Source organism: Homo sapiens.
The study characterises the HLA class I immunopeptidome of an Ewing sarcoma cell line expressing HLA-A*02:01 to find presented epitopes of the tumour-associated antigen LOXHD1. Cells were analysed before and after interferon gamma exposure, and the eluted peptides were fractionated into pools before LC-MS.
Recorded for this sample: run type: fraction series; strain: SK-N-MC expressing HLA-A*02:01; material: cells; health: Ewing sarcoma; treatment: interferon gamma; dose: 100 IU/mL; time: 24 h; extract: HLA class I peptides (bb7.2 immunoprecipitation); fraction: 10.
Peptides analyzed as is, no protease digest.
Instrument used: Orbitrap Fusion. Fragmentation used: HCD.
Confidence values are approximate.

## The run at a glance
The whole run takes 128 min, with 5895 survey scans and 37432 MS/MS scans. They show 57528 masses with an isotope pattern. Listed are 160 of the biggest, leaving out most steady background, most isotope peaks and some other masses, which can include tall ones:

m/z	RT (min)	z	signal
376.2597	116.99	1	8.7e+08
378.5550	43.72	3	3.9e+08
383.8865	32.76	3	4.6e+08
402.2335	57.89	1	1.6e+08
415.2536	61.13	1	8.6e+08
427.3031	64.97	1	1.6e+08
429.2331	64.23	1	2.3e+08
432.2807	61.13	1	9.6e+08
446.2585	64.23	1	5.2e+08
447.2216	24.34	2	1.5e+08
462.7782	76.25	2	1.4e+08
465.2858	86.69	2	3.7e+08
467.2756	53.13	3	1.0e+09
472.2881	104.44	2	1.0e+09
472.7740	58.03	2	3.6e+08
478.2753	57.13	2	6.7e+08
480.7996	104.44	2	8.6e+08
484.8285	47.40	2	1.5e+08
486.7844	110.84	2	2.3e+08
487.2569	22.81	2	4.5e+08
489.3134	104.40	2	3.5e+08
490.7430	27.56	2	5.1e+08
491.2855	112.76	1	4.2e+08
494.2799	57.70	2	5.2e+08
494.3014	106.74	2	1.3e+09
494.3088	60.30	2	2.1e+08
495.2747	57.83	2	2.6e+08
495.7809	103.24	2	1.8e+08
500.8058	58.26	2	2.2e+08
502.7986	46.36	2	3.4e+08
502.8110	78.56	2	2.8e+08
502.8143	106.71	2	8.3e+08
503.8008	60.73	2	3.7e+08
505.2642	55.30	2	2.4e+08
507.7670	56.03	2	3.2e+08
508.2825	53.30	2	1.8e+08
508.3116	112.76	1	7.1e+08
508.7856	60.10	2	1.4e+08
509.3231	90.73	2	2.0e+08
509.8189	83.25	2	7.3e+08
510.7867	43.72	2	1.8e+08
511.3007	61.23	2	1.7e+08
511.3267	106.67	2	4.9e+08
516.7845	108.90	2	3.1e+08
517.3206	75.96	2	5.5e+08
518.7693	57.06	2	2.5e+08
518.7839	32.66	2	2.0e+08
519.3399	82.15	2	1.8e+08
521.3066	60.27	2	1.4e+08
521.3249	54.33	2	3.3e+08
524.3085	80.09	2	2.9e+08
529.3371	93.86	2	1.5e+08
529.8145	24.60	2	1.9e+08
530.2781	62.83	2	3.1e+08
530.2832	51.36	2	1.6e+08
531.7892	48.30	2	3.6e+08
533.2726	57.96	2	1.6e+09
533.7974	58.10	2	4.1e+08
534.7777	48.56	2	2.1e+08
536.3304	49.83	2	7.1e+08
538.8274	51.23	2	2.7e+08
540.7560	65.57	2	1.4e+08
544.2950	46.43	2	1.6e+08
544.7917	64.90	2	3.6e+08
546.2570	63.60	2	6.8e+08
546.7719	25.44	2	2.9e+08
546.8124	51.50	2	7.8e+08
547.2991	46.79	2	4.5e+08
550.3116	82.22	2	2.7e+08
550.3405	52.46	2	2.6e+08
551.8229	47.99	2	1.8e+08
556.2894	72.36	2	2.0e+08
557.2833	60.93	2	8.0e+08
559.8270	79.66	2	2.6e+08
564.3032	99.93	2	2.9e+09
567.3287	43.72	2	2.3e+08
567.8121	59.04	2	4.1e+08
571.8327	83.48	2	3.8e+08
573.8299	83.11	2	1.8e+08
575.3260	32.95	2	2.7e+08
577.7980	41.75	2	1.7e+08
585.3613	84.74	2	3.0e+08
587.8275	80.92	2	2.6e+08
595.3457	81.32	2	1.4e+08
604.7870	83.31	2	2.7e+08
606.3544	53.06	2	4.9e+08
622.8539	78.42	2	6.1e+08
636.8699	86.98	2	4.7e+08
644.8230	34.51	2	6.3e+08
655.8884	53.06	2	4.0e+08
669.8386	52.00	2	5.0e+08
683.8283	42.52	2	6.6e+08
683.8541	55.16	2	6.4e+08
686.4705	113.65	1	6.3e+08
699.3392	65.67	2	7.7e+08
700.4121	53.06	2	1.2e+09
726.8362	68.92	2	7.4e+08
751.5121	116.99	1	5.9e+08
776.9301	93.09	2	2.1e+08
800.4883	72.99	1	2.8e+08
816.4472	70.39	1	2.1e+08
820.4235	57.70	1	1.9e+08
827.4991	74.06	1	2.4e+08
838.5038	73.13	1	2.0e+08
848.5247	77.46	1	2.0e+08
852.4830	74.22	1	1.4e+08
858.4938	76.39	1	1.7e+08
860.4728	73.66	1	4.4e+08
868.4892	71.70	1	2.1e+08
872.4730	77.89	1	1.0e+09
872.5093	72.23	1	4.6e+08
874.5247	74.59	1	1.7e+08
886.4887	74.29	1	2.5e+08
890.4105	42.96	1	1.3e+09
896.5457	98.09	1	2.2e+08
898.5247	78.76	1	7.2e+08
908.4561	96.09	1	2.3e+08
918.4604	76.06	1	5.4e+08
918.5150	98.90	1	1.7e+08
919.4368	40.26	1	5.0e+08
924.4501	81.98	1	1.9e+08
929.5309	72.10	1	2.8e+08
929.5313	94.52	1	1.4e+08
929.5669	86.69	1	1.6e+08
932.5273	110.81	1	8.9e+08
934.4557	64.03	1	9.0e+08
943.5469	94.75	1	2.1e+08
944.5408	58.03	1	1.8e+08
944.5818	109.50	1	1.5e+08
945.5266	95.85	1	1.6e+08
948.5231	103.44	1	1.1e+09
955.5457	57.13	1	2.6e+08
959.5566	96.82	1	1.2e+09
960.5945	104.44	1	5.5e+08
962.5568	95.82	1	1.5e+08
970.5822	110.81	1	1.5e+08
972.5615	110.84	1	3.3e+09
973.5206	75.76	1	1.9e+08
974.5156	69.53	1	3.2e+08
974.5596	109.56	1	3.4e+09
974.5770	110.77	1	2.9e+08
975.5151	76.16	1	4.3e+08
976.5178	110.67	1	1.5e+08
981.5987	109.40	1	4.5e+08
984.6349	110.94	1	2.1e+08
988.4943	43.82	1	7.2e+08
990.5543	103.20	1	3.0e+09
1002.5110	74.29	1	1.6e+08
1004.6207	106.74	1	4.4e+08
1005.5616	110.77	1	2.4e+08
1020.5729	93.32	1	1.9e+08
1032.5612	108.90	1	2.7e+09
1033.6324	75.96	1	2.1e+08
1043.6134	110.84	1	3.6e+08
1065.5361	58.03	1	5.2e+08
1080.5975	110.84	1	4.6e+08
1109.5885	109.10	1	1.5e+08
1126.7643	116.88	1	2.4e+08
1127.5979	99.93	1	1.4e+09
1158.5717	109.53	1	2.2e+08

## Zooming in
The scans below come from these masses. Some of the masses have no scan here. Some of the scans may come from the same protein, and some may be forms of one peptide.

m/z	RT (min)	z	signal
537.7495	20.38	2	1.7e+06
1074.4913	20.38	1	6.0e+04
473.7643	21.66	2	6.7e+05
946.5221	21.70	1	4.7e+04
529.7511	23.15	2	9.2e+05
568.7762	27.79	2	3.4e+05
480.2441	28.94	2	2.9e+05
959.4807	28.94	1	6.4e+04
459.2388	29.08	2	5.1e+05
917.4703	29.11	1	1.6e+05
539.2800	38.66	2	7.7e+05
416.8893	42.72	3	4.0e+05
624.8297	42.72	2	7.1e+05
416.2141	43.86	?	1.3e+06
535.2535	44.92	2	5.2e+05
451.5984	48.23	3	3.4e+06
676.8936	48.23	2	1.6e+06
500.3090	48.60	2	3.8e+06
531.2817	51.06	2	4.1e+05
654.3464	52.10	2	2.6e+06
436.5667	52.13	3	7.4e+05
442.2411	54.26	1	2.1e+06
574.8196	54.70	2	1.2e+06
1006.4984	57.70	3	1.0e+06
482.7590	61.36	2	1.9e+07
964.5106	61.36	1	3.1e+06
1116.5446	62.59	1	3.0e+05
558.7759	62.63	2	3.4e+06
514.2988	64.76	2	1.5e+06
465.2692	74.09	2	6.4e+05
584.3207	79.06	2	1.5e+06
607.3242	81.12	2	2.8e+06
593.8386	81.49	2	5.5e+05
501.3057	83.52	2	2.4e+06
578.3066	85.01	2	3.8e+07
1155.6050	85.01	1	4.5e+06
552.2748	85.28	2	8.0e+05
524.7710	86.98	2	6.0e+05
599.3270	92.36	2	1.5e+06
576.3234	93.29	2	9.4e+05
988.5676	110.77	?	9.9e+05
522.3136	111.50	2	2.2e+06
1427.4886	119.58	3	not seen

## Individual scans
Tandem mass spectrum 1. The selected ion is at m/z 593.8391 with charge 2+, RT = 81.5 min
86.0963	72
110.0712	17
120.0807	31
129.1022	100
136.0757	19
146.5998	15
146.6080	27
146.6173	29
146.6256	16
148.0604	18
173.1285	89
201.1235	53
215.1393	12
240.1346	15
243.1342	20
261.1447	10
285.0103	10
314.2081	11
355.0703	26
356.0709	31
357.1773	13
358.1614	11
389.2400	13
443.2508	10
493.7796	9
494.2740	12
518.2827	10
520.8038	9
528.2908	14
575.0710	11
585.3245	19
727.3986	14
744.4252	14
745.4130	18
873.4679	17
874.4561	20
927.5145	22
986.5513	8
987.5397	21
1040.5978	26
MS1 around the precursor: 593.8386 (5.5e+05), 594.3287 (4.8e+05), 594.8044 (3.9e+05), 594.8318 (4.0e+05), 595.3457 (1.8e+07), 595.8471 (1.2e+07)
Fragment assignments: y6 = 744.43, y7 +E = 873.47, y8 +L = 986.55, y8^2 = 493.78, b2 +SL = 201.12, b3 +L = 314.21, b4 +E = 443.25, b8 = 927.51, b9^2 +Q = 528.29, y2-NH3 = 243.13, y6-NH3 = 727.40, a2 = 173.13, precursor-NH3^2 = 585.32, LED internal = 358.16, Imm-L/I = 86.10
Call: SLLEDLKQQI
Confidence in the match: 99%
Also possible: -

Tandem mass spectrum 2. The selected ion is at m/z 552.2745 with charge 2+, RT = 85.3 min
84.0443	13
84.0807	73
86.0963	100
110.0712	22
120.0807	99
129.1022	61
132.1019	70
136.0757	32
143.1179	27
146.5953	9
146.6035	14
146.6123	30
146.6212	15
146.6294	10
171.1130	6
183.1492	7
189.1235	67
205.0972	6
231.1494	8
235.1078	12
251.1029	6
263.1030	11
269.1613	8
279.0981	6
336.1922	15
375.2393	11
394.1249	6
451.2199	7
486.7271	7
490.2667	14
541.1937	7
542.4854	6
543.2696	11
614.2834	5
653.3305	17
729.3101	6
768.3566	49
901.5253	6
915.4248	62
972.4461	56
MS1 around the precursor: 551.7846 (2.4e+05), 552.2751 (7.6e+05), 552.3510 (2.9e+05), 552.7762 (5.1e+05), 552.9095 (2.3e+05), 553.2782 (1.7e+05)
Fragment assignments: y1 +L = 132.10, y2 +G = 189.12, y3 +F = 336.19, y4 +D = 451.22, y5 +Y = 614.28, y6 +D = 729.31, b3 +KVF = 375.24, b4 +D = 490.27, b5 +Y = 653.33, b6 +D = 768.36, b7 +F = 915.42, b8 +G = 972.45, b8^2 = 486.73, y2-H2O = 171.11, precursor-H2O^2 = 543.27, FG internal = 205.10, FD-CO internal = 235.11, DY-CO internal = 251.10, FD internal = 263.10, DY internal = 279.10, DYD internal = 394.12, FDYD internal = 541.19, Imm-K-NH3 = 84.08, Imm-L/I = 86.10, Imm-F = 120.08, Imm-Y = 136.08
Call: KVFDYDFGL
Confidence in the match: 99%
Also possible: -

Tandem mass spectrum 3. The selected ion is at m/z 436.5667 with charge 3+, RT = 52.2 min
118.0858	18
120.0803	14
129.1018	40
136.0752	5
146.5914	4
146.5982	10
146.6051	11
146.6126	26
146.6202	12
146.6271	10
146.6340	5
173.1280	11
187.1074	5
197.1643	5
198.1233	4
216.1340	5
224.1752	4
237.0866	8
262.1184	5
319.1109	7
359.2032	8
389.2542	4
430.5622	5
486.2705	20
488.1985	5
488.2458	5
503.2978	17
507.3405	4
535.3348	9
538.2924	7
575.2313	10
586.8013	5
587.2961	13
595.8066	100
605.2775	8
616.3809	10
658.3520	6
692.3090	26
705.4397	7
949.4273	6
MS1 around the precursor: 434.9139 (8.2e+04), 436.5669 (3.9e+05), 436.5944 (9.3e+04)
Fragment assignments: y1 +V = 118.09, y5 = 605.28, y6 +S = 692.31, b3 +KLF = 389.25, b4 +N = 503.30, b5 +L = 616.38, b9^2 = 538.29, b10^2 +D = 595.81, b2-H2O = 224.18, b4-NH3 = 486.27, b10-H2O^2 = 586.80, b10-NH3^2 = 587.30, precursor-H2O^3 = 430.56, SK-H2O internal = 198.12, SK internal = 216.13, FN internal = 262.12, KEDD internal = 488.20, Imm-F = 120.08
Call: KLFNLSKEDDV
Confidence in the match: 99%
Also possible: -

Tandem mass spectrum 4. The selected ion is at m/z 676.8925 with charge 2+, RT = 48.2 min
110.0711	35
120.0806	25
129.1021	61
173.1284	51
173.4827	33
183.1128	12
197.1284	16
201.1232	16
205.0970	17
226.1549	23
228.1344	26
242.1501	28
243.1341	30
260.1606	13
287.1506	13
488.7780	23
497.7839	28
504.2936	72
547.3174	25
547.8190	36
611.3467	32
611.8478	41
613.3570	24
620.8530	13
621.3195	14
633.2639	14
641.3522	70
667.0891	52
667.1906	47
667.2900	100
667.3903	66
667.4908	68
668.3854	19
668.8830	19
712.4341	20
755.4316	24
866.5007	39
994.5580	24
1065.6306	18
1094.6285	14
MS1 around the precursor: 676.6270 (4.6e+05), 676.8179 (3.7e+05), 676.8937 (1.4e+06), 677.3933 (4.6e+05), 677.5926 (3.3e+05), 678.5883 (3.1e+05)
Fragment assignments: y2 +QL = 260.16, y6 = 712.43, b2 +SL = 201.12, b4 +FR = 504.29, b5 +H = 641.35, b7 +PK = 866.50, b8 +Q = 994.56, b8^2 = 497.78, b9^2 +V = 547.32, b10^2 +Q = 611.35, y2-H2O = 242.15, y2-NH3 = 243.13, b2-H2O = 183.11, b8-H2O^2 = 488.78, a2 = 173.13, a5 = 613.36, precursor-NH3^2 = 668.39, PK internal = 226.15, QV internal = 228.13, Imm-H = 110.07, Imm-F = 120.08, b10^2 iso1 = 611.85, precursor-NH3^2 iso1 = 668.88
Call: SLFRHPKQVQL
Confidence in the match: 99%
Also possible: -

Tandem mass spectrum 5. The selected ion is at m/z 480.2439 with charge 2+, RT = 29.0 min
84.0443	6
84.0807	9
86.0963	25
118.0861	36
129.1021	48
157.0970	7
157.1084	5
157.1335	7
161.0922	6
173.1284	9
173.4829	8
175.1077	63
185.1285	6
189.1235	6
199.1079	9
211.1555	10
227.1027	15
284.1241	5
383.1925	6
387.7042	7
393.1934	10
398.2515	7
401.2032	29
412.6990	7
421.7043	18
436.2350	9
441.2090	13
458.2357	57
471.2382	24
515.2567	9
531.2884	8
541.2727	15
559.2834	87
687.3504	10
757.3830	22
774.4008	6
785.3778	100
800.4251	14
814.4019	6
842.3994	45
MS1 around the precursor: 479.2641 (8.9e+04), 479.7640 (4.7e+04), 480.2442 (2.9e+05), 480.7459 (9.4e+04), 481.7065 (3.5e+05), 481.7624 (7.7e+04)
Fragment assignments: y1 +V = 118.09, y2 +G = 175.11, y4 +PE = 401.20, b4 = 458.24, b5 +T = 559.28, b7 +PE = 785.38, b7^2 = 393.19, b8 +G = 842.40, b8^2 = 421.70, y2-H2O = 157.10, y4-H2O = 383.19, b4-NH3 = 441.21, b5-H2O = 541.27, b8-H2O^2 = 412.70, a5 = 531.29, a7 = 757.38, a8 = 814.40, precursor-H2O^2 = 471.24, TP internal = 199.11, PE internal = 227.10, PEG internal = 284.12, Imm-E-H2O = 84.04
Call: RVSDTPEGV
Confidence in the match: 99%
Also possible: -

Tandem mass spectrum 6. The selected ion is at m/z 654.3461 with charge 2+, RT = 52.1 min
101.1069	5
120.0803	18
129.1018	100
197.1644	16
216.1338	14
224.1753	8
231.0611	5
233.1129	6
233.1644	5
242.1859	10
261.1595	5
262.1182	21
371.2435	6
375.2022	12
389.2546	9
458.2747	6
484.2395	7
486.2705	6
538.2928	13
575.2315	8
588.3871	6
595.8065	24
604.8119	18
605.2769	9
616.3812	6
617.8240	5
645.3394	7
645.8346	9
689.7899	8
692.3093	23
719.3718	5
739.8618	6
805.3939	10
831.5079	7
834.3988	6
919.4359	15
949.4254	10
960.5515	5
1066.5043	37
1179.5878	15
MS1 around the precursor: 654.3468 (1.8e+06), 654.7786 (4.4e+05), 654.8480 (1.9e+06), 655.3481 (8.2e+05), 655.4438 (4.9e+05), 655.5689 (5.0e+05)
The same neutral mass as scan 3, in a different charge state and at about the same time. Recurring here: scan 3's b3, b5, b9^2, b10^2, y5 and y6.
Fragment assignments: y2 +DV = 233.11, y5 +KED = 605.28, y6 +S = 692.31, y7 +L = 805.39, y8 +N = 919.44, y9 +F = 1066.50, y10 +L = 1179.59, b2 +KL = 242.19, b3 +F = 389.25, b5 +NL = 616.38, b7 +SK = 831.51, b8 +E = 960.55, b9^2 +D = 538.29, b10^2 +D = 595.81, b2-H2O = 224.18, b3-H2O = 371.24, b4-NH3 = 486.27, a1 = 101.11, a5 = 588.39, precursor-H2O^2 = 645.34, precursor-NH3^2 = 645.83, SK internal = 216.13, DD internal = 231.06, LF-CO internal = 233.16, LF internal = 261.16, FN internal = 262.12, LFN internal = 375.20, Imm-F = 120.08
Call: KLFNLSKEDDV
Confidence in the match: 99%
Also possible: -

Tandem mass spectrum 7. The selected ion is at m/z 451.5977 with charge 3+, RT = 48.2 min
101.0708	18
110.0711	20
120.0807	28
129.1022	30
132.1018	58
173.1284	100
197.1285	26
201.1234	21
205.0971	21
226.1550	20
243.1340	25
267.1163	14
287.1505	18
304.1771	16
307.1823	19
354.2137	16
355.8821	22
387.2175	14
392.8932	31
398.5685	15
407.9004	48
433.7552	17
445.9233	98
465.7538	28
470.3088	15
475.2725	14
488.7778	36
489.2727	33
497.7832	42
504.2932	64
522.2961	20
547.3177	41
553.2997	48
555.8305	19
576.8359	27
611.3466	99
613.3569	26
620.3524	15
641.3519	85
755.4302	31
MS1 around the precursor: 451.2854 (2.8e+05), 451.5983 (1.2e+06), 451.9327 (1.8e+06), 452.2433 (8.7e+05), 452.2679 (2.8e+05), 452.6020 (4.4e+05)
The same neutral mass as scan 4, in a different charge state and at about the same time. Recurring here: that scan's b2, b4, b5, b8^2, b9^2 and b10^2.
Fragment assignments: y1 +L = 132.10, y9^2 = 576.84, b2 +SL = 201.12, b4 +FR = 504.29, b5 +H = 641.35, b7^2 +PK = 433.76, b8^2 +Q = 497.78, b9^2 +V = 547.32, b10^2 +Q = 611.35, y2-NH3 = 243.13, b8-H2O^2 = 488.78, b8-NH3^2 = 489.27, a2 = 173.13, a5 = 613.36, precursor-NH3^3 = 445.92, PK internal = 226.16, FR internal = 304.18, PKQ internal = 354.21, Imm-Q = 101.07, Imm-H = 110.07, Imm-F = 120.08
Call: SLFRHPKQVQL
Confidence in the match: 99%
Also possible: -

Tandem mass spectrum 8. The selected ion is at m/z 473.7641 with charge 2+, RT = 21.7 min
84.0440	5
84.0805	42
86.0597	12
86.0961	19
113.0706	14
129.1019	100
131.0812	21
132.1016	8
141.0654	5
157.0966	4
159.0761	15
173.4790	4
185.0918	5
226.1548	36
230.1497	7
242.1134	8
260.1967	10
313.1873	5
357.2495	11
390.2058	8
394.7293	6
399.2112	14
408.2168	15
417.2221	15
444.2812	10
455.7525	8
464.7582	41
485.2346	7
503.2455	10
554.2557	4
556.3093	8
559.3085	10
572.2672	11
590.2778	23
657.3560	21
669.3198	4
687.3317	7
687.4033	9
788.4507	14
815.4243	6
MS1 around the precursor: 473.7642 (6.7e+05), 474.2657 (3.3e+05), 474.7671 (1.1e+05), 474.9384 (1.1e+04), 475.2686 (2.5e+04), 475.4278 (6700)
Fragment assignments: y1 +L = 132.10, y2 +K = 260.20, y3 +P = 357.25, y4 +S = 444.28, y5 +D = 559.31, y6 +K = 687.40, y7 +T = 788.45, y7^2 = 394.73, b2 +GT = 159.08, b5 +TKD = 503.25, b6 +S = 590.28, b7 +P = 687.33, b8 +K = 815.42, b8^2 = 408.22, b2-H2O = 141.07, b3-H2O = 242.11, b5-H2O = 485.23, b6-H2O = 572.27, b7-H2O = 669.32, b8-H2O^2 = 399.21, a2 = 131.08, precursor-H2O^2 = 464.76, SP-CO internal = 157.10, SP internal = 185.09, PK internal = 226.15, TK internal = 230.15, SPK internal = 313.19, Imm-K-NH3 = 84.08, Imm-L/I = 86.10
Call: GTTKDSPKL
Confidence in the match: 99%
Also possible: -

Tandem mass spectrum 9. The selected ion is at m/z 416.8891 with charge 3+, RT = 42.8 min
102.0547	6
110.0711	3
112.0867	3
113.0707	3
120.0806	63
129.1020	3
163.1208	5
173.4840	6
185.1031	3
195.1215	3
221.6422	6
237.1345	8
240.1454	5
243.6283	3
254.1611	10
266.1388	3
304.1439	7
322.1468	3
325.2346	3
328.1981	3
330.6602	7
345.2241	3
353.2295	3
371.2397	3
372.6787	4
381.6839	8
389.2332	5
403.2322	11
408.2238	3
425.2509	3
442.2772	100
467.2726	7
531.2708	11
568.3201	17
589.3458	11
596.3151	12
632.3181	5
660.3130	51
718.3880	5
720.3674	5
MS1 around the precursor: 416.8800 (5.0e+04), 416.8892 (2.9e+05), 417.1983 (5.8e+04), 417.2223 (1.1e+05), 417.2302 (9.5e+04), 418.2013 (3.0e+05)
Fragment assignments: y3 +RVA = 345.22, y4 +P = 442.28, y4^2 = 221.64, y5 +F = 589.35, y6 +E = 718.39, b2 +RM[+15.9949] = 304.14, b4 +IN = 531.27, b4^2 = 266.14, b5 +E = 660.31, b5^2 = 330.66, y3-NH3 = 328.20, y4-NH3 = 425.25, b2-CH4SO = 240.15, b3-CH4SO = 353.23, b4-CH4SO = 467.27, b5-CH4SO = 596.32, b5-NH3^2 = 322.15, a3 = 389.23, a5 = 632.32, PR internal = 254.16, Imm-E = 102.05, Imm-R-NH3 = 112.09, Imm-F = 120.08
Call: RM[+15.9949]INEFPRVA
Confidence in the match: 99%
Also possible: -

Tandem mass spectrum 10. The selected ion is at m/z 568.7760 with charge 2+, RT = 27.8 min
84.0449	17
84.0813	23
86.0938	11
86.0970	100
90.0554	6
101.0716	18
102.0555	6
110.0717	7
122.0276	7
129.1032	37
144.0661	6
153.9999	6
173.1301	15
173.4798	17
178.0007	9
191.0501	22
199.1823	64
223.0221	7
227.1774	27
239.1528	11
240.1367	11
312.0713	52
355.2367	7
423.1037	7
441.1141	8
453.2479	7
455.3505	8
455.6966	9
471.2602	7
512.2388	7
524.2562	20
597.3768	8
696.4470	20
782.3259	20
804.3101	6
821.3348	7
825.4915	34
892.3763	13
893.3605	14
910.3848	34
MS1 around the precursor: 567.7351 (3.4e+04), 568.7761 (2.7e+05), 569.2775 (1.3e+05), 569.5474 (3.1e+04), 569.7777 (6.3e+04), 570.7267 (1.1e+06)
Fragment assignments: y1 +C = 122.03, y3 +CS = 312.07, y7 = 782.33, y8 +Q = 910.38, y8^2 = 455.70, y9^2 +L = 512.24, b2 +IL = 227.18, b3 +Q = 355.24, b7 = 825.49, y2-H2O = 191.05, y8-H2O = 892.38, y8-NH3 = 893.36, a2 = 199.18, KLND internal = 471.26, Imm-Q-NH3 = 84.04, Imm-K-NH3 = 84.08, Imm-L/I = 86.10, Imm-Q = 101.07
Call: ILQKLNDCSC
Confidence in the match: 90%
Also possible: -

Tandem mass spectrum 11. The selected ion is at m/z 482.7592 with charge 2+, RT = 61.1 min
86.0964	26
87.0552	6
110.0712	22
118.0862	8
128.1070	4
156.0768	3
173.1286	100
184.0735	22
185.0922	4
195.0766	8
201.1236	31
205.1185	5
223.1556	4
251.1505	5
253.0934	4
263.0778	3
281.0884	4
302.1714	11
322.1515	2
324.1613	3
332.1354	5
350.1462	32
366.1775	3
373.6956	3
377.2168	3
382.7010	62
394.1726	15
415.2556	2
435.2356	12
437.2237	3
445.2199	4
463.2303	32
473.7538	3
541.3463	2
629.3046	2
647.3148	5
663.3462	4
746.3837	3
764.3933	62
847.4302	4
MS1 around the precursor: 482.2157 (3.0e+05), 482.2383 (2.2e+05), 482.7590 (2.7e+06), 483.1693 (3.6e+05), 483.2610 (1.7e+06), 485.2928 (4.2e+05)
Fragment assignments: y1 +V = 118.09, y2 +S = 205.12, y3 +P = 302.17, y4 +L = 415.26, y7 +PDH = 764.39, y7^2 = 382.70, b2 +SL = 201.12, b6 = 663.35, b8 +PS = 847.43, y7-H2O = 746.38, y7-H2O^2 = 373.70, a2 = 173.13, precursor-H2O^2 = 473.75, PS internal = 185.09, HL-CO internal = 223.16, HL internal = 251.15, DH internal = 253.09, PDH internal = 350.15, DHL internal = 366.18, HLPS internal = 435.24, LPDH internal = 463.23, PDHLPS internal = 647.31, Imm-L/I = 86.10, Imm-H = 110.07
Call: SLPDHLPSV
Confidence in the match: 99%
Also possible: -

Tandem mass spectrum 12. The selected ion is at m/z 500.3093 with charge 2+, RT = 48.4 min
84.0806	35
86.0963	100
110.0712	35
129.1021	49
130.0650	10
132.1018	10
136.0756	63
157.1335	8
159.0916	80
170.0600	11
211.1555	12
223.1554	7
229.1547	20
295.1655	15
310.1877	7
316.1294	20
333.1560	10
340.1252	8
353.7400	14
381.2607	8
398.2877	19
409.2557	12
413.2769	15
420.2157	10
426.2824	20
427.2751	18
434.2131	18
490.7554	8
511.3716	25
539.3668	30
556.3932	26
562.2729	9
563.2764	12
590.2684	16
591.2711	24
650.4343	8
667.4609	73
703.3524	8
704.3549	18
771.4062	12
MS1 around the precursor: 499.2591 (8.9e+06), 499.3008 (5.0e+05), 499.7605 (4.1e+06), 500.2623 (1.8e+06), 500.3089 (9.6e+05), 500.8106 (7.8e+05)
Fragment assignments: y3 +WGA = 333.16, b4 = 426.28, b5 +I = 539.37, b6 +K = 667.46, b7^2 +W = 427.28, b3-NH3 = 310.19, b4-NH3 = 409.26, b6-NH3 = 650.43, a4 = 398.29, a5 = 511.37, Imm-K-NH3 = 84.08, Imm-L/I = 86.10, Imm-W = 159.09
Call: RVAVIKWGA
Confidence in the match: 99%
Also possible: -

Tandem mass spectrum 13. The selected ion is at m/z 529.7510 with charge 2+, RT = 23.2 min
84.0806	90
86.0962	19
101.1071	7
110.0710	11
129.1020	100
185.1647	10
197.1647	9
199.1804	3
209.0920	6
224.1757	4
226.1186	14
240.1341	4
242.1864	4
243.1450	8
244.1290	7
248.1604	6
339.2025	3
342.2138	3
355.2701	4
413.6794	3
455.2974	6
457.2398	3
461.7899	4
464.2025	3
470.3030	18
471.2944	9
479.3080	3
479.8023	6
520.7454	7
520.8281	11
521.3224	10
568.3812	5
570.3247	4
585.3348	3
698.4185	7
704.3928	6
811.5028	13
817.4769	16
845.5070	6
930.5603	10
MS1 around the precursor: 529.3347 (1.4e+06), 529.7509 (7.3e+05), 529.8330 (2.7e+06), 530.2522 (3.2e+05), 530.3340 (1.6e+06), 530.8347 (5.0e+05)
Fragment assignments: b7^2 = 413.68, b8^2 +T = 464.20, b2-NH3 = 240.13, a1 = 101.11, precursor-H2O^2 = 520.75, Imm-K-NH3 = 84.08, Imm-L/I = 86.10, Imm-H = 110.07
Call: KQMEDGHTL
Confidence in the match: 85%
Also possible: -
Further peaks fit a co-eluting peptide: KLINKVDKT/2 at m/z 529.83, with b2 = 242.19, y2 = 248.16, b3 = 355.27, y6 = 704.39, b7 = 811.50, y7 = 817.48, y8 = 930.56

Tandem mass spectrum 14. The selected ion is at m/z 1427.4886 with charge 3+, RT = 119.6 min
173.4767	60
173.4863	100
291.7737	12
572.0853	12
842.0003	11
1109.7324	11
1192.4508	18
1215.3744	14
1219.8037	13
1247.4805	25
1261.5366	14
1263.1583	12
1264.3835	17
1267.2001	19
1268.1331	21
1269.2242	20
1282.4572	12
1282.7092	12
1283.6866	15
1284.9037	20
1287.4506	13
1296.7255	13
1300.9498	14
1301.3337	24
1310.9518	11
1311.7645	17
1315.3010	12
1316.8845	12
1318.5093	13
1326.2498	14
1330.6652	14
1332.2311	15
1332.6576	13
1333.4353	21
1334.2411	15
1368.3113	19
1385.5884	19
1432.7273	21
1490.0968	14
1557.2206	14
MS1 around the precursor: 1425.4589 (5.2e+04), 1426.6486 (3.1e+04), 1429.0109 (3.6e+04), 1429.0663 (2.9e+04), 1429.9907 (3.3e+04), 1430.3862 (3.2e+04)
Fragment assignments: -
Call: not identified

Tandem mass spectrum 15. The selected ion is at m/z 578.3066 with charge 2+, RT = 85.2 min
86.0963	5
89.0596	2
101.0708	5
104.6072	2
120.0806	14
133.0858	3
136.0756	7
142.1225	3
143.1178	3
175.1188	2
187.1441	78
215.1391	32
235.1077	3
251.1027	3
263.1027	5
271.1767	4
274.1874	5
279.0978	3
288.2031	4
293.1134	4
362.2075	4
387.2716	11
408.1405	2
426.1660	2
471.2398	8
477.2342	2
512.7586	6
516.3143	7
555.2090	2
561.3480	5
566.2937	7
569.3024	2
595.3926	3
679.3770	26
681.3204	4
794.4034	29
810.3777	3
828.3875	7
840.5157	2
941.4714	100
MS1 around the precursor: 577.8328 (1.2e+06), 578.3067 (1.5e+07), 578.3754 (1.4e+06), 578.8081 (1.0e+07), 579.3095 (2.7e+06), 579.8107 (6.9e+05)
Fragment assignments: y2 +RL = 288.20, y3 +V = 387.27, y4 +E = 516.31, y5 +Y = 679.38, y6 +D = 794.40, y7 +F = 941.47, y7^2 = 471.24, b2 +TL = 215.14, b3 +F = 362.21, b4 +D = 477.23, b8^2 = 512.76, y2-NH3 = 271.18, a2 = 187.14, precursor-H2O^2 = 569.30, FD-CO internal = 235.11, DY-CO internal = 251.10, FD internal = 263.10, DY internal = 279.10, YE internal = 293.11, DYE internal = 408.14, FDY internal = 426.17, FDYE internal = 555.21, Imm-L/I = 86.10, Imm-F = 120.08, Imm-Y = 136.08
Call: TLFDYEVRL
Confidence in the match: 99%
Also possible: -

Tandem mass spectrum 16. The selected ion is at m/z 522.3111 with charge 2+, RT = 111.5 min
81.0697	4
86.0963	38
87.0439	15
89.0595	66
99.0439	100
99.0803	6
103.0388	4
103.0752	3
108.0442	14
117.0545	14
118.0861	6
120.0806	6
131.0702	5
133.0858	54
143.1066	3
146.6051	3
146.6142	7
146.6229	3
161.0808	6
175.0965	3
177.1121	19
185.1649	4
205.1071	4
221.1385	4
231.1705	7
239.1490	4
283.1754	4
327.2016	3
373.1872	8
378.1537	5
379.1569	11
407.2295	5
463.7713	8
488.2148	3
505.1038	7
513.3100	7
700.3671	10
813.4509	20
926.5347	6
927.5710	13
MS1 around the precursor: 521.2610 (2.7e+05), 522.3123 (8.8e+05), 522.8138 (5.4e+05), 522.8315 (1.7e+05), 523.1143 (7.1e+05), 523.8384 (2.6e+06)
Fragment assignments: y1 +V = 118.09, y2 +L = 231.17, b6 = 700.37, b7 +I = 813.45, b8 +L = 926.53, b4-H2O = 407.23, a2 = 185.16, precursor-H2O^2 = 513.31, PFQ internal = 373.19, DPFQ internal = 488.21, Imm-L/I = 86.10, Imm-F = 120.08
Call: IVDPFQILV
Confidence in the match: 90%
Also possible: -

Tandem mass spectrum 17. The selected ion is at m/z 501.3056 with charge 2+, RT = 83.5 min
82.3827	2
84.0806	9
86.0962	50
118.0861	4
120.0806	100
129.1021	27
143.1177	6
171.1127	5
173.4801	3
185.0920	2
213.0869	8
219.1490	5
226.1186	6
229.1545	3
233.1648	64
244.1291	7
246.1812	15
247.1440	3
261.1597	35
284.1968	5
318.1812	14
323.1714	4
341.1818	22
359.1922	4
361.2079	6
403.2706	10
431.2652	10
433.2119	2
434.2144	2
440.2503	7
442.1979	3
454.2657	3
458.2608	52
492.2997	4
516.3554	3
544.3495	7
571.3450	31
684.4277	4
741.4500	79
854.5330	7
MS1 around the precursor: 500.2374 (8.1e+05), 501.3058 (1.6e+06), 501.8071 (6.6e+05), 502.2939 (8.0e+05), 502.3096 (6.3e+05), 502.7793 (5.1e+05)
Fragment assignments: y1 +V = 118.09, y2 +K = 246.18, y3 +D = 361.21, y4 +P = 458.26, y5 +L = 571.35, y6 +I = 684.43, y7 +G = 741.45, y8 +L = 854.53, b2 +FL = 261.16, b3 +G = 318.18, b4 +I = 431.27, b5 +L = 544.35, y2-NH3 = 229.15, y4-H2O = 440.25, a2 = 233.16, a4 = 403.27, a5 = 516.36, precursor-H2O^2 = 492.30, LG-CO internal = 143.12, LG internal = 171.11, PD-CO internal = 185.09, PD internal = 213.09, DK internal = 244.13, LGI internal = 284.20, PDK internal = 341.18, LPDK internal = 454.27, Imm-K-NH3 = 84.08, Imm-L/I = 86.10, Imm-F = 120.08
Call: FLGILPDKV
Confidence in the match: 99%
Also possible: -

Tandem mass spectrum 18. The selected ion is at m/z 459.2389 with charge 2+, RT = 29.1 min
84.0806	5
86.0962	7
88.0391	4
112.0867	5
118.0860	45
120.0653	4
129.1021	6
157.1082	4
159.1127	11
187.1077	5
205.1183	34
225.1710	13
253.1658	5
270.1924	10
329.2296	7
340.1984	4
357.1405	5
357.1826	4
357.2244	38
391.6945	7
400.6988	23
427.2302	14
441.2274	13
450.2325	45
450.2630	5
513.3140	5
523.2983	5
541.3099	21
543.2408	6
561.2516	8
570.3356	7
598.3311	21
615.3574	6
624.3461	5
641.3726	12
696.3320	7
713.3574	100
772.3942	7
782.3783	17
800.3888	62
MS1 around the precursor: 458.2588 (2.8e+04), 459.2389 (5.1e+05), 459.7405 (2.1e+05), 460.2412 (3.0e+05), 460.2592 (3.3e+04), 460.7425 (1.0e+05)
Fragment assignments: y1 +V = 118.09, y2 +S = 205.12, y6 = 561.25, b2 +RL = 270.19, b3 +S = 357.22, b5 +PS = 541.31, b6 +G = 598.33, b7 +D = 713.36, b7^2 = 357.18, b8 +S = 800.39, b8^2 = 400.70, y2-H2O = 187.11, y6-H2O = 543.24, b2-NH3 = 253.17, b3-NH3 = 340.20, b5-H2O = 523.30, b7-NH3 = 696.33, b8-H2O = 782.38, b8-H2O^2 = 391.69, a3 = 329.23, a5 = 513.31, a6 = 570.34, a8 = 772.39, precursor-H2O^2 = 450.23, PSGD internal = 357.14, Imm-L/I = 86.10, Imm-D = 88.04, Imm-R-NH3 = 112.09
Call: RLSPSGDSV
Confidence in the match: 99%
Also possible: -

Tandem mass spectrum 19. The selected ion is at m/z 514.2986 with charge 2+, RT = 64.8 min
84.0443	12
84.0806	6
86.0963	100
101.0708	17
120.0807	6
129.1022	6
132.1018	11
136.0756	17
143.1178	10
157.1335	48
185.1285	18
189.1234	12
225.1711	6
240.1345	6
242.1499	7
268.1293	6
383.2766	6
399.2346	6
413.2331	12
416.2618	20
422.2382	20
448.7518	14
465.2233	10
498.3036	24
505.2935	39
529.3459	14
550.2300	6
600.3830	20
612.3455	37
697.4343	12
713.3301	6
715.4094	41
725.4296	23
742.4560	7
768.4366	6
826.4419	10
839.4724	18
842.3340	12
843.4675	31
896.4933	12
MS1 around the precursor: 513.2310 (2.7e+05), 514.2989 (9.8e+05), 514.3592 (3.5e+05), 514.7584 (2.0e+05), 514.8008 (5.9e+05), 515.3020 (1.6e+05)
Fragment assignments: y1 +L = 132.10, y3 +RQ = 416.26, y4 +I = 529.35, y5 +A = 600.38, y6 +D = 715.41, y7 +Q = 843.47, y7^2 = 422.24, b2 +AL = 185.13, b7 = 768.44, b8 +Q = 896.49, b8^2 = 448.75, y2-H2O = 242.15, y3-NH3 = 399.23, y7-NH3 = 826.44, y7-H2O^2 = 413.23, a2 = 157.13, precursor-H2O^2 = 505.29, Imm-Q-NH3 = 84.04, Imm-L/I = 86.10, Imm-Q = 101.07
Call: ALQDAIRQL
Confidence in the match: 99%
Also possible: -

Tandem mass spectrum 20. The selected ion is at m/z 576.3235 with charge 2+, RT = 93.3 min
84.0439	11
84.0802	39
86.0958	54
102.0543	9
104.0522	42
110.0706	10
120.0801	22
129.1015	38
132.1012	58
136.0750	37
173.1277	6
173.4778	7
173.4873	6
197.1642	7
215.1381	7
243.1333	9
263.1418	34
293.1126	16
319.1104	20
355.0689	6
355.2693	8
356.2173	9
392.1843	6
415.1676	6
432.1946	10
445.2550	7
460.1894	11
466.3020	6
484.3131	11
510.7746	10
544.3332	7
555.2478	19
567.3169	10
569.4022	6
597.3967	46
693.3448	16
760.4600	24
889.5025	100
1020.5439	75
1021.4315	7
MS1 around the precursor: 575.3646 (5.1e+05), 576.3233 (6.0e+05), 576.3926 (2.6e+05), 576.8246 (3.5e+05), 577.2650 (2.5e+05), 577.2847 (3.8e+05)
Fragment assignments: y1 +L = 132.10, y2 +M = 263.14, y3 +E = 392.18, y4 +Y = 555.25, b3 +KLL = 355.27, b4 +E = 484.31, b5 +I = 597.40, b6 +Y = 760.46, b7 +E = 889.50, b7^2 = 445.26, b8 +M = 1020.54, b8^2 = 510.77, b4-H2O = 466.30, a5 = 569.40, precursor-H2O^2 = 567.32, LE-CO internal = 215.14, LE internal = 243.13, YE internal = 293.11, LLE internal = 356.22, Imm-E-H2O = 84.04, Imm-K-NH3 = 84.08, Imm-L/I = 86.10, Imm-E = 102.05, Imm-M = 104.05, Imm-Y = 136.08
Call: KLLEIYEML
Confidence in the match: 99%
Also possible: -

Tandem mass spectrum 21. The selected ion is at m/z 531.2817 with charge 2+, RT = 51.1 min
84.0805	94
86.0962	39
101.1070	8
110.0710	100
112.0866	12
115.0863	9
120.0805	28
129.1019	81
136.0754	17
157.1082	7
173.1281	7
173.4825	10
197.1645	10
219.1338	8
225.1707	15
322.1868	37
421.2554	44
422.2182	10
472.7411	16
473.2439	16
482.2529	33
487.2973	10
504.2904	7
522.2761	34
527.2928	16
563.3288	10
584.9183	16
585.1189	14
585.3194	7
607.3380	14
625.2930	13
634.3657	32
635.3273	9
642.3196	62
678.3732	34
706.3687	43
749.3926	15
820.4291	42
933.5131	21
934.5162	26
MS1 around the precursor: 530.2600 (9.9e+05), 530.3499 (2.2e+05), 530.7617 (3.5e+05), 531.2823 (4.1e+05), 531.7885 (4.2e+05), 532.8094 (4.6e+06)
Fragment assignments: y2 +TV = 219.13, b4 = 504.29, b5 +M = 635.33, b6 +A = 706.37, b7^2 +H = 422.22, b8^2 +T = 472.74, a5 = 607.34, a6 = 678.37, precursor-H2O^2 = 522.28, Imm-L/I = 86.10, Imm-H = 110.07, Imm-R-NH3 = 112.09, Imm-F = 120.08, b8^2 iso1 = 473.24
Call: RLFSMAHTV
Confidence in the match: 99%
Also possible: -
Further peaks fit a co-eluting peptide: KLADFGLARA/2 at m/z 531.31, with y5 = 487.30, y6 = 634.37, y7 = 749.39, y8 = 820.43, y9 = 933.51

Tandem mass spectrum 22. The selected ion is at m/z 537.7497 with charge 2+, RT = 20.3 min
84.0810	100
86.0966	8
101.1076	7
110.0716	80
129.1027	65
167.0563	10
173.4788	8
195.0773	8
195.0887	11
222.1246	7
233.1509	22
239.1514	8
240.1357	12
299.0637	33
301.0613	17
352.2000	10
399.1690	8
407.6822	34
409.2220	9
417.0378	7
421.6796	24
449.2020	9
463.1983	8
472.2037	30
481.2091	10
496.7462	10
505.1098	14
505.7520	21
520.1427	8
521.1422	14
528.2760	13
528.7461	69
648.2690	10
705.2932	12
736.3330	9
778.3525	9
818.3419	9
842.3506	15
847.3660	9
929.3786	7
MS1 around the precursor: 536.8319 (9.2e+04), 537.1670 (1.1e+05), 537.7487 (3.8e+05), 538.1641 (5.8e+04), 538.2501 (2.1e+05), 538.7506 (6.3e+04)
Fragment assignments: y2 +TL = 233.15, y7 = 818.34, b5 = 648.27, b6 +G = 705.29, b7 +H = 842.35, b7^2 = 421.68, b8^2 +T = 472.20, y3-H2O = 352.20, y4-H2O = 409.22, y8-NH3 = 929.38, b2-H2O = 239.15, b2-NH3 = 240.14, b7-CH4SO = 778.35, b8-H2O^2 = 463.20, a1 = 101.11, precursor-CH4SO^2 = 505.75, precursor-H2O^2 = 528.75, GH internal = 195.09, Imm-K-NH3 = 84.08, Imm-L/I = 86.10, Imm-H = 110.07
Call: KQM[+15.9949]EDGHTL
Confidence in the match: 99%
Also possible: -

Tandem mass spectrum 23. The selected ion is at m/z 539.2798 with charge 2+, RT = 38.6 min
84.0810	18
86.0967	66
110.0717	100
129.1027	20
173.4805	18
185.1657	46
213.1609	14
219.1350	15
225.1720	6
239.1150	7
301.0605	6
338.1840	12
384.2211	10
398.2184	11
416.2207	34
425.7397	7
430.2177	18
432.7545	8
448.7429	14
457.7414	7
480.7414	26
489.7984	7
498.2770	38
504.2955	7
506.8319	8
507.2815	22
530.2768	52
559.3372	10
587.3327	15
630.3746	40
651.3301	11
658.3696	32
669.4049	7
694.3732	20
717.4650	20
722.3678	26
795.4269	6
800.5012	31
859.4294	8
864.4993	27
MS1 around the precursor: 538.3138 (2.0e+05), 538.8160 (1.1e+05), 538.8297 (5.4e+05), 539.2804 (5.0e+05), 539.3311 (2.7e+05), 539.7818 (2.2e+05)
Relative to scan 21, the neutral mass is about 16.00 Da heavier. The peaks in common include that scan's b4 and y2. Shifted by that mass, divided by the ion's charge: that scan's b5 to 651.33, b6 to 722.37, b7^2 to 430.22, b8^2 to 480.74.
Fragment assignments: y2 +TV = 219.14, b4 = 504.30, b5 +M[+15.9949] = 651.33, b6 +A = 722.37, b7 +H = 859.43, b7^2 = 430.22, b8^2 +T = 480.74, y3-H2O = 338.18, b5-CH4SO = 587.33, b6-CH4SO = 658.37, b7-CH4SO = 795.43, a6 = 694.37, precursor-CH4SO^2 = 507.28, precursor-H2O^2 = 530.28, HT internal = 239.12, Imm-L/I = 86.10, Imm-H = 110.07
Call: RLFSM[+15.9949]AHTV
Confidence in the match: 99%
Also possible: -

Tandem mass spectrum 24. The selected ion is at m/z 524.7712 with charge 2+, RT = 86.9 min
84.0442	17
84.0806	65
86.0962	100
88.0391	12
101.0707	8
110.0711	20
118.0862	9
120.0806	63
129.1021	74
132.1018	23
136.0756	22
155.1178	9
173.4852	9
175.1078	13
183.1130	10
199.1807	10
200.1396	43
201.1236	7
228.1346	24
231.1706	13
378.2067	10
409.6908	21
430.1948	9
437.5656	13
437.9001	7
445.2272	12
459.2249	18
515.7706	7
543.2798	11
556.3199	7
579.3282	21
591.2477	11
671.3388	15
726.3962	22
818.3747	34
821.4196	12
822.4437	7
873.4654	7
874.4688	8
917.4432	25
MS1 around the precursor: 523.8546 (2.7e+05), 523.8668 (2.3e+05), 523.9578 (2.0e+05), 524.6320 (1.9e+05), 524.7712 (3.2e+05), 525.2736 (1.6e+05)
Fragment assignments: y1 +L = 132.10, y2 +V = 231.17, y3 +M[+15.9949] = 378.21, b2 +NL = 228.13, b4 +SD = 430.19, b5 +L = 543.28, b6 +Q = 671.34, b7 +M[+15.9949] = 818.37, b8 +V = 917.44, a2 = 200.14, precursor-H2O^2 = 515.77, Imm-Q-NH3 = 84.04, Imm-L/I = 86.10, Imm-D = 88.04, Imm-Q = 101.07
Call: NLSDLQM[+15.9949]VL
Confidence in the match: 99%
Also possible: -

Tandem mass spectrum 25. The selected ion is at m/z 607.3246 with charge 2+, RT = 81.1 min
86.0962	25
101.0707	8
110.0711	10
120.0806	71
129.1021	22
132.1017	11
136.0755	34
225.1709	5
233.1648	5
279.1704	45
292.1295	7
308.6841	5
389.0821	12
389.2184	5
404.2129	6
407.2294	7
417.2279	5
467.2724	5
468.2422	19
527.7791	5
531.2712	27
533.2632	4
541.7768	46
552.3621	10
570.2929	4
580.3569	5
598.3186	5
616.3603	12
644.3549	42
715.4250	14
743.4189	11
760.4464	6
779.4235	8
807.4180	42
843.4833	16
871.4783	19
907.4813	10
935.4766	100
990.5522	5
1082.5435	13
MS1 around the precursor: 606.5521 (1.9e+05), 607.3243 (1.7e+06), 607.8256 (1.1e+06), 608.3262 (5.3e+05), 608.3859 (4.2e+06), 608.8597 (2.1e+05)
Fragment assignments: y1 +I = 132.10, y2 +F = 279.17, y3 +Q = 407.23, y4 +Y = 570.29, b3 +RIM[+15.9949] = 417.23, b4 +N = 531.27, b5 +L = 644.35, b6 +Y = 807.42, b6^2 = 404.21, b7 +Q = 935.48, b7^2 = 468.24, b8 +F = 1082.54, b8^2 = 541.78, y3-H2O = 389.22, b4-CH4SO = 467.27, b5-CH4SO = 580.36, b6-CH4SO = 743.42, b7-CH4SO = 871.48, b8-NH3^2 = 533.26, a5 = 616.36, a6 = 779.42, a7 = 907.48, precursor-H2O^2 = 598.32, YQ internal = 292.13, Imm-L/I = 86.10, Imm-Q = 101.07, Imm-F = 120.08, Imm-Y = 136.08
Call: RIM[+15.9949]NLYQFI
Confidence in the match: 99%
Also possible: -

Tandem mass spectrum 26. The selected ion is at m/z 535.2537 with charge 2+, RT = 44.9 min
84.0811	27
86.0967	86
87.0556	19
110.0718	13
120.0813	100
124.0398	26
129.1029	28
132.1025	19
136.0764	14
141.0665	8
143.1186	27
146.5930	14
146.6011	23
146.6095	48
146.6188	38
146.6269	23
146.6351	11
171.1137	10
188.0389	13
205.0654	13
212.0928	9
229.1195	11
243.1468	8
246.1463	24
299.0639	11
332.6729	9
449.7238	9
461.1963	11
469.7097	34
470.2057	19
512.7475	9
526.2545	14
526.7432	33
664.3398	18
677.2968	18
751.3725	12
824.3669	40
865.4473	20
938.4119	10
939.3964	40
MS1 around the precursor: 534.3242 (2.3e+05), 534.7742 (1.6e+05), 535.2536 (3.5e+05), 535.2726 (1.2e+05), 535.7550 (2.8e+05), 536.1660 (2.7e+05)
Fragment assignments: y1 +L = 132.10, y2 +N = 246.15, y7 = 865.45, b2 +GM[+15.9949] = 205.07, b6 = 677.30, b7 +F = 824.37, b8 +N = 938.41, b8^2 = 469.71, y2-NH3 = 229.12, b2-CH4SO = 141.07, b8-NH3^2 = 461.20, precursor-H2O^2 = 526.25, precursor-NH3^2 = 526.74, NK internal = 243.15, Imm-K-NH3 = 84.08, Imm-L/I = 86.10, Imm-N = 87.06, Imm-F = 120.08
Call: GM[+15.9949]NKETFNL
Confidence in the match: 99%
Also possible: -

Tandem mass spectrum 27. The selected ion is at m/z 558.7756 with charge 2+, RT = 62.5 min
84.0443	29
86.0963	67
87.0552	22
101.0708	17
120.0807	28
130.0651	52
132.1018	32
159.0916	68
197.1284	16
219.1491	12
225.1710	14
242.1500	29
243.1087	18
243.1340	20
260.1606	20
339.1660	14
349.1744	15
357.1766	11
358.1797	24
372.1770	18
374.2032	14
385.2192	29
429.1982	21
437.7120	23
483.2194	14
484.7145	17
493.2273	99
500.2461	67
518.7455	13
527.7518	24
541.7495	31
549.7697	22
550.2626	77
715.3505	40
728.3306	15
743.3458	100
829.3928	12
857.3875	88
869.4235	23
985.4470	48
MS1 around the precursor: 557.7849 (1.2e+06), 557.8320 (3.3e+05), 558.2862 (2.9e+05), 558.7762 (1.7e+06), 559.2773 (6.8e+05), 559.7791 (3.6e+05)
Fragment assignments: y1 +I = 132.10, y2 +Q = 260.16, y3 +N = 374.20, b3 +RLD = 385.22, b4 +D = 500.25, b6 +GW = 743.35, b6^2 = 372.18, b7 +N = 857.39, b7^2 = 429.20, b8 +Q = 985.45, b8^2 = 493.23, y2-H2O = 242.15, y2-NH3 = 243.13, y3-NH3 = 357.18, b4-NH3 = 483.22, b8-NH3^2 = 484.71, a6 = 715.35, a7 = 829.39, precursor-H2O^2 = 549.77, precursor-NH3^2 = 550.26, NQ internal = 243.11, Imm-Q-NH3 = 84.04, Imm-L/I = 86.10, Imm-N = 87.06, Imm-Q = 101.07, Imm-W = 159.09
Call: RLDDGWNQI
Confidence in the match: 99%
Also possible: -

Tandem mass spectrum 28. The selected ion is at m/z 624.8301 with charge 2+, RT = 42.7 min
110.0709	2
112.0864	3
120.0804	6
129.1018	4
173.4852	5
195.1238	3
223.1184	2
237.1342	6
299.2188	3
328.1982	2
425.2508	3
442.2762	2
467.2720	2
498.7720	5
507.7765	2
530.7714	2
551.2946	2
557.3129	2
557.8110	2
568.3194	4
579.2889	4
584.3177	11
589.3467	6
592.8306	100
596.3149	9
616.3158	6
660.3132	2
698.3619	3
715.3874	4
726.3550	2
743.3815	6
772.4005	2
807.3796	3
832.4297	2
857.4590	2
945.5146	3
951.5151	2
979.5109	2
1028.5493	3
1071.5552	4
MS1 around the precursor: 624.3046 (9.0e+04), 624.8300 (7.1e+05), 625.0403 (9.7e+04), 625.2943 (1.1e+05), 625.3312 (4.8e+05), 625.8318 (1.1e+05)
Same neutral mass as scan 9, at another charge and at about the same time. Recurring here: that scan's b5, y4 and y5.
Fragment assignments: y4 = 442.28, y5 +F = 589.35, y7 +NE = 832.43, y8 +I = 945.51, b5 = 660.31, b6 +F = 807.38, b8^2 +PR = 530.77, y3-NH3 = 328.20, y4-NH3 = 425.25, y9-CH4SO = 1028.55, b4-CH4SO = 467.27, b5-CH4SO = 596.31, b6-CH4SO = 743.38, precursor-CH4SO^2 = 592.83, precursor-NH3^2 = 616.32, Imm-R-NH3 = 112.09, Imm-F = 120.08
Call: RM[+15.9949]INEFPRVA
Confidence in the match: 99%
Also possible: -

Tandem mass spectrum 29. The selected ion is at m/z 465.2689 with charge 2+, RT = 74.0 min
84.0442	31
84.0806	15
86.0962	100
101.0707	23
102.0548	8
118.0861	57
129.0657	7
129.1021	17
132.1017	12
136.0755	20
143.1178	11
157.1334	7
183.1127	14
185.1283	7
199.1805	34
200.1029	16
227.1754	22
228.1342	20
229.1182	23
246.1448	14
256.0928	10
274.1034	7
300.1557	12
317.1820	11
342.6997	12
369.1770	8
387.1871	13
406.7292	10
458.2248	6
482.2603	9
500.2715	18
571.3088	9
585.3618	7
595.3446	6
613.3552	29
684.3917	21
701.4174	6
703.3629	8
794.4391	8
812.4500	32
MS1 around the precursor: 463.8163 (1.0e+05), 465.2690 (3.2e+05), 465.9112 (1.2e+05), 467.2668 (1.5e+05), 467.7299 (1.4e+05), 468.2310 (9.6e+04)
Fragment assignments: y1 +V = 118.09, y2 +Q = 246.14, y3 +A = 317.18, y7 = 703.36, b2 +LL = 227.18, b5 +GSE = 500.27, b6 +I = 613.36, b7 +A = 684.39, b8 +Q = 812.45, y2-H2O = 228.13, y2-NH3 = 229.12, y3-NH3 = 300.16, b5-H2O = 482.26, b6-H2O = 595.34, b8-H2O = 794.44, a2 = 199.18, a6 = 585.36, IA-CO internal = 157.13, IA internal = 185.13, AQ internal = 200.10, GSE-H2O internal = 256.09, GSE internal = 274.10, LGSE internal = 387.19, Imm-E-H2O = 84.04, Imm-L/I = 86.10, Imm-Q = 101.07, Imm-E = 102.05
Call: LLGSEIAQV
Confidence in the match: 99%
Also possible: -

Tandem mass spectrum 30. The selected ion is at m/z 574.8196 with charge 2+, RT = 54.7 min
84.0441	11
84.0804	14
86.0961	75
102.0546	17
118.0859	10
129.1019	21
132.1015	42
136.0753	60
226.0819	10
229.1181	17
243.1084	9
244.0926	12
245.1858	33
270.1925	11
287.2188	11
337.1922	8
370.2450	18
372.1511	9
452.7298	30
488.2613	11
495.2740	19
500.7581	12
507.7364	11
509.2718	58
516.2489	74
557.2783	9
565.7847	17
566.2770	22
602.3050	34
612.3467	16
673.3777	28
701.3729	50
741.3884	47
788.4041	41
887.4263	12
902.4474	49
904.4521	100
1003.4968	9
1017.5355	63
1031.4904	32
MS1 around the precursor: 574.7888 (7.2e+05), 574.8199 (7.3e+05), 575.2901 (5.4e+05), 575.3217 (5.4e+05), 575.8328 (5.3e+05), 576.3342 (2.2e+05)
Fragment assignments: y1 +I = 132.10, y2 +L = 245.19, b3 +KQI = 370.25, b5 +NQ = 612.35, b6 +E = 741.39, b7 +Y = 904.45, b7^2 = 452.73, b8 +L = 1017.54, b8^2 = 509.27, b7-NH3 = 887.43, b8-NH3^2 = 500.76, NQ internal = 243.11, NQE internal = 372.15, Imm-E-H2O = 84.04, Imm-K-NH3 = 84.08, Imm-L/I = 86.10, Imm-E = 102.05, Imm-Y = 136.08
Call: KQINQEYLI
Confidence in the match: 99%
Also possible: -

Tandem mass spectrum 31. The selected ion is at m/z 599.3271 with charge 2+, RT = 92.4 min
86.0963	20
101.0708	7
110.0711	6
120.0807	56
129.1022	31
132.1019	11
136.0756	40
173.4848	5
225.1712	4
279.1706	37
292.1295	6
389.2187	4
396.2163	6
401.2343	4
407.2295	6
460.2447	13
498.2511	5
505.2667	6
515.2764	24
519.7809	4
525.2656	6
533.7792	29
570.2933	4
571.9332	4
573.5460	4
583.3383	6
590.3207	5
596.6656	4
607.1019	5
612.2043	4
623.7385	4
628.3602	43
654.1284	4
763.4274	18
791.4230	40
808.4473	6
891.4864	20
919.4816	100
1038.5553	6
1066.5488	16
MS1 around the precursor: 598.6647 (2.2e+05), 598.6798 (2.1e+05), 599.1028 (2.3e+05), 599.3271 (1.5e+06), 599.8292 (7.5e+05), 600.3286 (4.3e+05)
Against scan 25, the neutral mass is about 16.00 Da lighter. The peaks in common include that scan's y1, y2, y3 and y4. Shifted by that mass, divided by the ion's charge: that scan's b3 to 401.23, b4 to 515.28, b5 to 628.36, b6 to 791.42, b6^2 to 396.22.
Fragment assignments: y1 +I = 132.10, y2 +F = 279.17, y3 +Q = 407.23, y4 +Y = 570.29, b3 +RIM = 401.23, b4 +N = 515.28, b5 +L = 628.36, b6 +Y = 791.42, b6^2 = 396.22, b7 +Q = 919.48, b7^2 = 460.24, b8 +F = 1066.55, b8^2 = 533.78, y3-H2O = 389.22, b4-NH3 = 498.25, b8-NH3^2 = 525.27, a6 = 763.43, a7 = 891.49, a8 = 1038.56, precursor-H2O^2 = 590.32, YQ internal = 292.13, Imm-L/I = 86.10, Imm-Q = 101.07, Imm-F = 120.08, Imm-Y = 136.08
Call: RIMNLYQFI
Confidence in the match: 99%
Also possible: -

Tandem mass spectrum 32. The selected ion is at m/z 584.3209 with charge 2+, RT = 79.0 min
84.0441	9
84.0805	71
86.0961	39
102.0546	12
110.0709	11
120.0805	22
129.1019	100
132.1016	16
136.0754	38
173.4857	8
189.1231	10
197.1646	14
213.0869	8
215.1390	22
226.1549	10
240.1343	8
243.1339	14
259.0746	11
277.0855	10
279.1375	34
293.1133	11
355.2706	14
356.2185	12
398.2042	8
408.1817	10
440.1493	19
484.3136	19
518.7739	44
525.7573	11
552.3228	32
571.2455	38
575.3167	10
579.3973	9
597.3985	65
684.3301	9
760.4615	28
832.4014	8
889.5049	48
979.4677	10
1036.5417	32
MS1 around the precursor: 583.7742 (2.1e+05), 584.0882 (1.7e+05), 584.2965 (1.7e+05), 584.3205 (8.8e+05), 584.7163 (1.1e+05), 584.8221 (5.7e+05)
Relative to scan 20, this peptide measures about 15.99 Da heavier. Shared peaks include scan 20's b3, b4, b5, b6, b7 and y1. Shifted by that mass, divided by the ion's charge: scan 20's b8 to 1036.54, b8^2 to 518.77, y2 to 279.14, y3 to 408.18, y4 to 571.25.
Fragment assignments: y1 +L = 132.10, y2 +M[+15.9949] = 279.14, y3 +E = 408.18, y4 +Y = 571.25, y5 +I = 684.33, b3 +KLL = 355.27, b4 +E = 484.31, b5 +I = 597.40, b6 +Y = 760.46, b7 +E = 889.50, b8 +M[+15.9949] = 1036.54, b8^2 = 518.77, y2-CH4SO = 215.14, precursor-CH4SO^2 = 552.32, precursor-H2O^2 = 575.32, LE internal = 243.13, EM[+15.9949]-H2O internal = 259.07, EM[+15.9949] internal = 277.09, YE internal = 293.11, LLE internal = 356.22, YEM[+15.9949] internal = 440.15, Imm-E-H2O = 84.04, Imm-K-NH3 = 84.08, Imm-L/I = 86.10, Imm-E = 102.05, Imm-Y = 136.08
Call: KLLEIYEM[+15.9949]L
Confidence in the match: 99%
Also possible: -

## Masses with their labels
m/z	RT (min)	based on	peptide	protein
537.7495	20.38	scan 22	KQM[+15.9949]EDGHTL	UHRF1
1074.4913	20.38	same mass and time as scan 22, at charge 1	KQM[+15.9949]EDGHTL	UHRF1
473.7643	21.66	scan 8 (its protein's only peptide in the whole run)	GTTKDSPKL	MAGED2 (rests on one peptide)
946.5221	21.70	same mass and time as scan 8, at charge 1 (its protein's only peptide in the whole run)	GTTKDSPKL	MAGED2 (rests on one peptide)
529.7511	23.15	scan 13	KQMEDGHTL	UHRF1
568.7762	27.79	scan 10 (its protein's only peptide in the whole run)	ILQKLNDCSC	PHKB (rests on one peptide)
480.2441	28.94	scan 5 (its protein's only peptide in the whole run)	RVSDTPEGV	CELSR2 (rests on one peptide)
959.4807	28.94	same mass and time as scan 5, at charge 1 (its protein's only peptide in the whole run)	RVSDTPEGV	CELSR2 (rests on one peptide)
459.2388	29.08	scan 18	RLSPSGDSV	TULP3
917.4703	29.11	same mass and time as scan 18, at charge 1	RLSPSGDSV	TULP3
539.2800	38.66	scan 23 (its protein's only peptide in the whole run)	RLFSM[+15.9949]AHTV	PXDN (rests on one peptide)
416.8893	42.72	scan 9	RM[+15.9949]INEFPRVA	DCHS1
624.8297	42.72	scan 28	RM[+15.9949]INEFPRVA	DCHS1
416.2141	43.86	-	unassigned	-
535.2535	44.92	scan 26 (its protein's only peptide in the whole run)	GM[+15.9949]NKETFNL	TCP11L2 (rests on one peptide)
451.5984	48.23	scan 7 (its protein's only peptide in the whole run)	SLFRHPKQVQL	DTWD2 (rests on one peptide)
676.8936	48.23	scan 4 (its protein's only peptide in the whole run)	SLFRHPKQVQL	DTWD2 (rests on one peptide)
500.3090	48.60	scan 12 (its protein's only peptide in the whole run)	RVAVIKWGA	LEPROT (rests on one peptide)
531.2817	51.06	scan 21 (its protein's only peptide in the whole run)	RLFSMAHTV	PXDN (rests on one peptide)
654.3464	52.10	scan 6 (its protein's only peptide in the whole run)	KLFNLSKEDDV	RPS6 (rests on one peptide)
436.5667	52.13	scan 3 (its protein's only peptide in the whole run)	KLFNLSKEDDV	RPS6 (rests on one peptide)
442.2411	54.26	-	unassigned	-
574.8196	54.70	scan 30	KQINQEYLI	TPRKB
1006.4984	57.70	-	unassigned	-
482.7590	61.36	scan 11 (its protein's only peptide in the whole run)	SLPDHLPSV	CHKB (rests on one peptide)
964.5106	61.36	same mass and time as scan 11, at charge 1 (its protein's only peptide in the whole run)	SLPDHLPSV	CHKB (rests on one peptide)
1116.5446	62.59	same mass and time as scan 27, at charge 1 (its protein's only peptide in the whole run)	RLDDGWNQI	CFAP20 (rests on one peptide)
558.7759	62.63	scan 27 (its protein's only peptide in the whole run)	RLDDGWNQI	CFAP20 (rests on one peptide)
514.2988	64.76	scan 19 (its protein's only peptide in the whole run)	ALQDAIRQL	PIPOX (rests on one peptide)
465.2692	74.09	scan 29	LLGSEIAQV	DCHS1
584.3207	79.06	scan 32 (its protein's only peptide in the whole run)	KLLEIYEM[+15.9949]L	FGD4 (rests on one peptide)
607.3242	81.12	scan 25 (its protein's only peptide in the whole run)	RIM[+15.9949]NLYQFI	RNF141 (rests on one peptide)
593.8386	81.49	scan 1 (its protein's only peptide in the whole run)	SLLEDLKQQI	ZFHX4 (rests on one peptide)
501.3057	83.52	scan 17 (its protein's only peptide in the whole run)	FLGILPDKV	ZSCAN18 (rests on one peptide)
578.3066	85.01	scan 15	TLFDYEVRL	UHRF1
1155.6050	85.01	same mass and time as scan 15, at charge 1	TLFDYEVRL	UHRF1
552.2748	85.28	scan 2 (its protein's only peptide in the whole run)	KVFDYDFGL	MCTP1 (rests on one peptide)
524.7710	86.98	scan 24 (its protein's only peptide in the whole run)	NLSDLQM[+15.9949]VL	GPSM2 (rests on one peptide)
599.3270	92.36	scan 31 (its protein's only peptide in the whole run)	RIMNLYQFI	RNF141 (rests on one peptide)
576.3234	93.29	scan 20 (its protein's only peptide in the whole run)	KLLEIYEML	FGD4 (rests on one peptide)
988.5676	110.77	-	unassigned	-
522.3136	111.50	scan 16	IVDPFQILV	TPRKB
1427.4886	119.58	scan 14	unassigned	-

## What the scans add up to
- Scans 9, 28 and 29: 2 peptides of Protocadherin-16 (DCHS1, Q96JQ0). These scans cover residues 2290-2298 and 3045-3054 of its 3298 residues.
- Scans 13, 15 and 22: 2 peptides of E3 ubiquitin-protein ligase UHRF1 (UHRF1, Q96T88). These scans cover residues 50-65 of its 793 residues.
- Scans 16 and 30: 2 peptides of EKC/KEOPS complex subunit TPRKB (TPRKB, Q9Y3C4). These scans cover residues 48-56 and 115-123 of its 175 residues.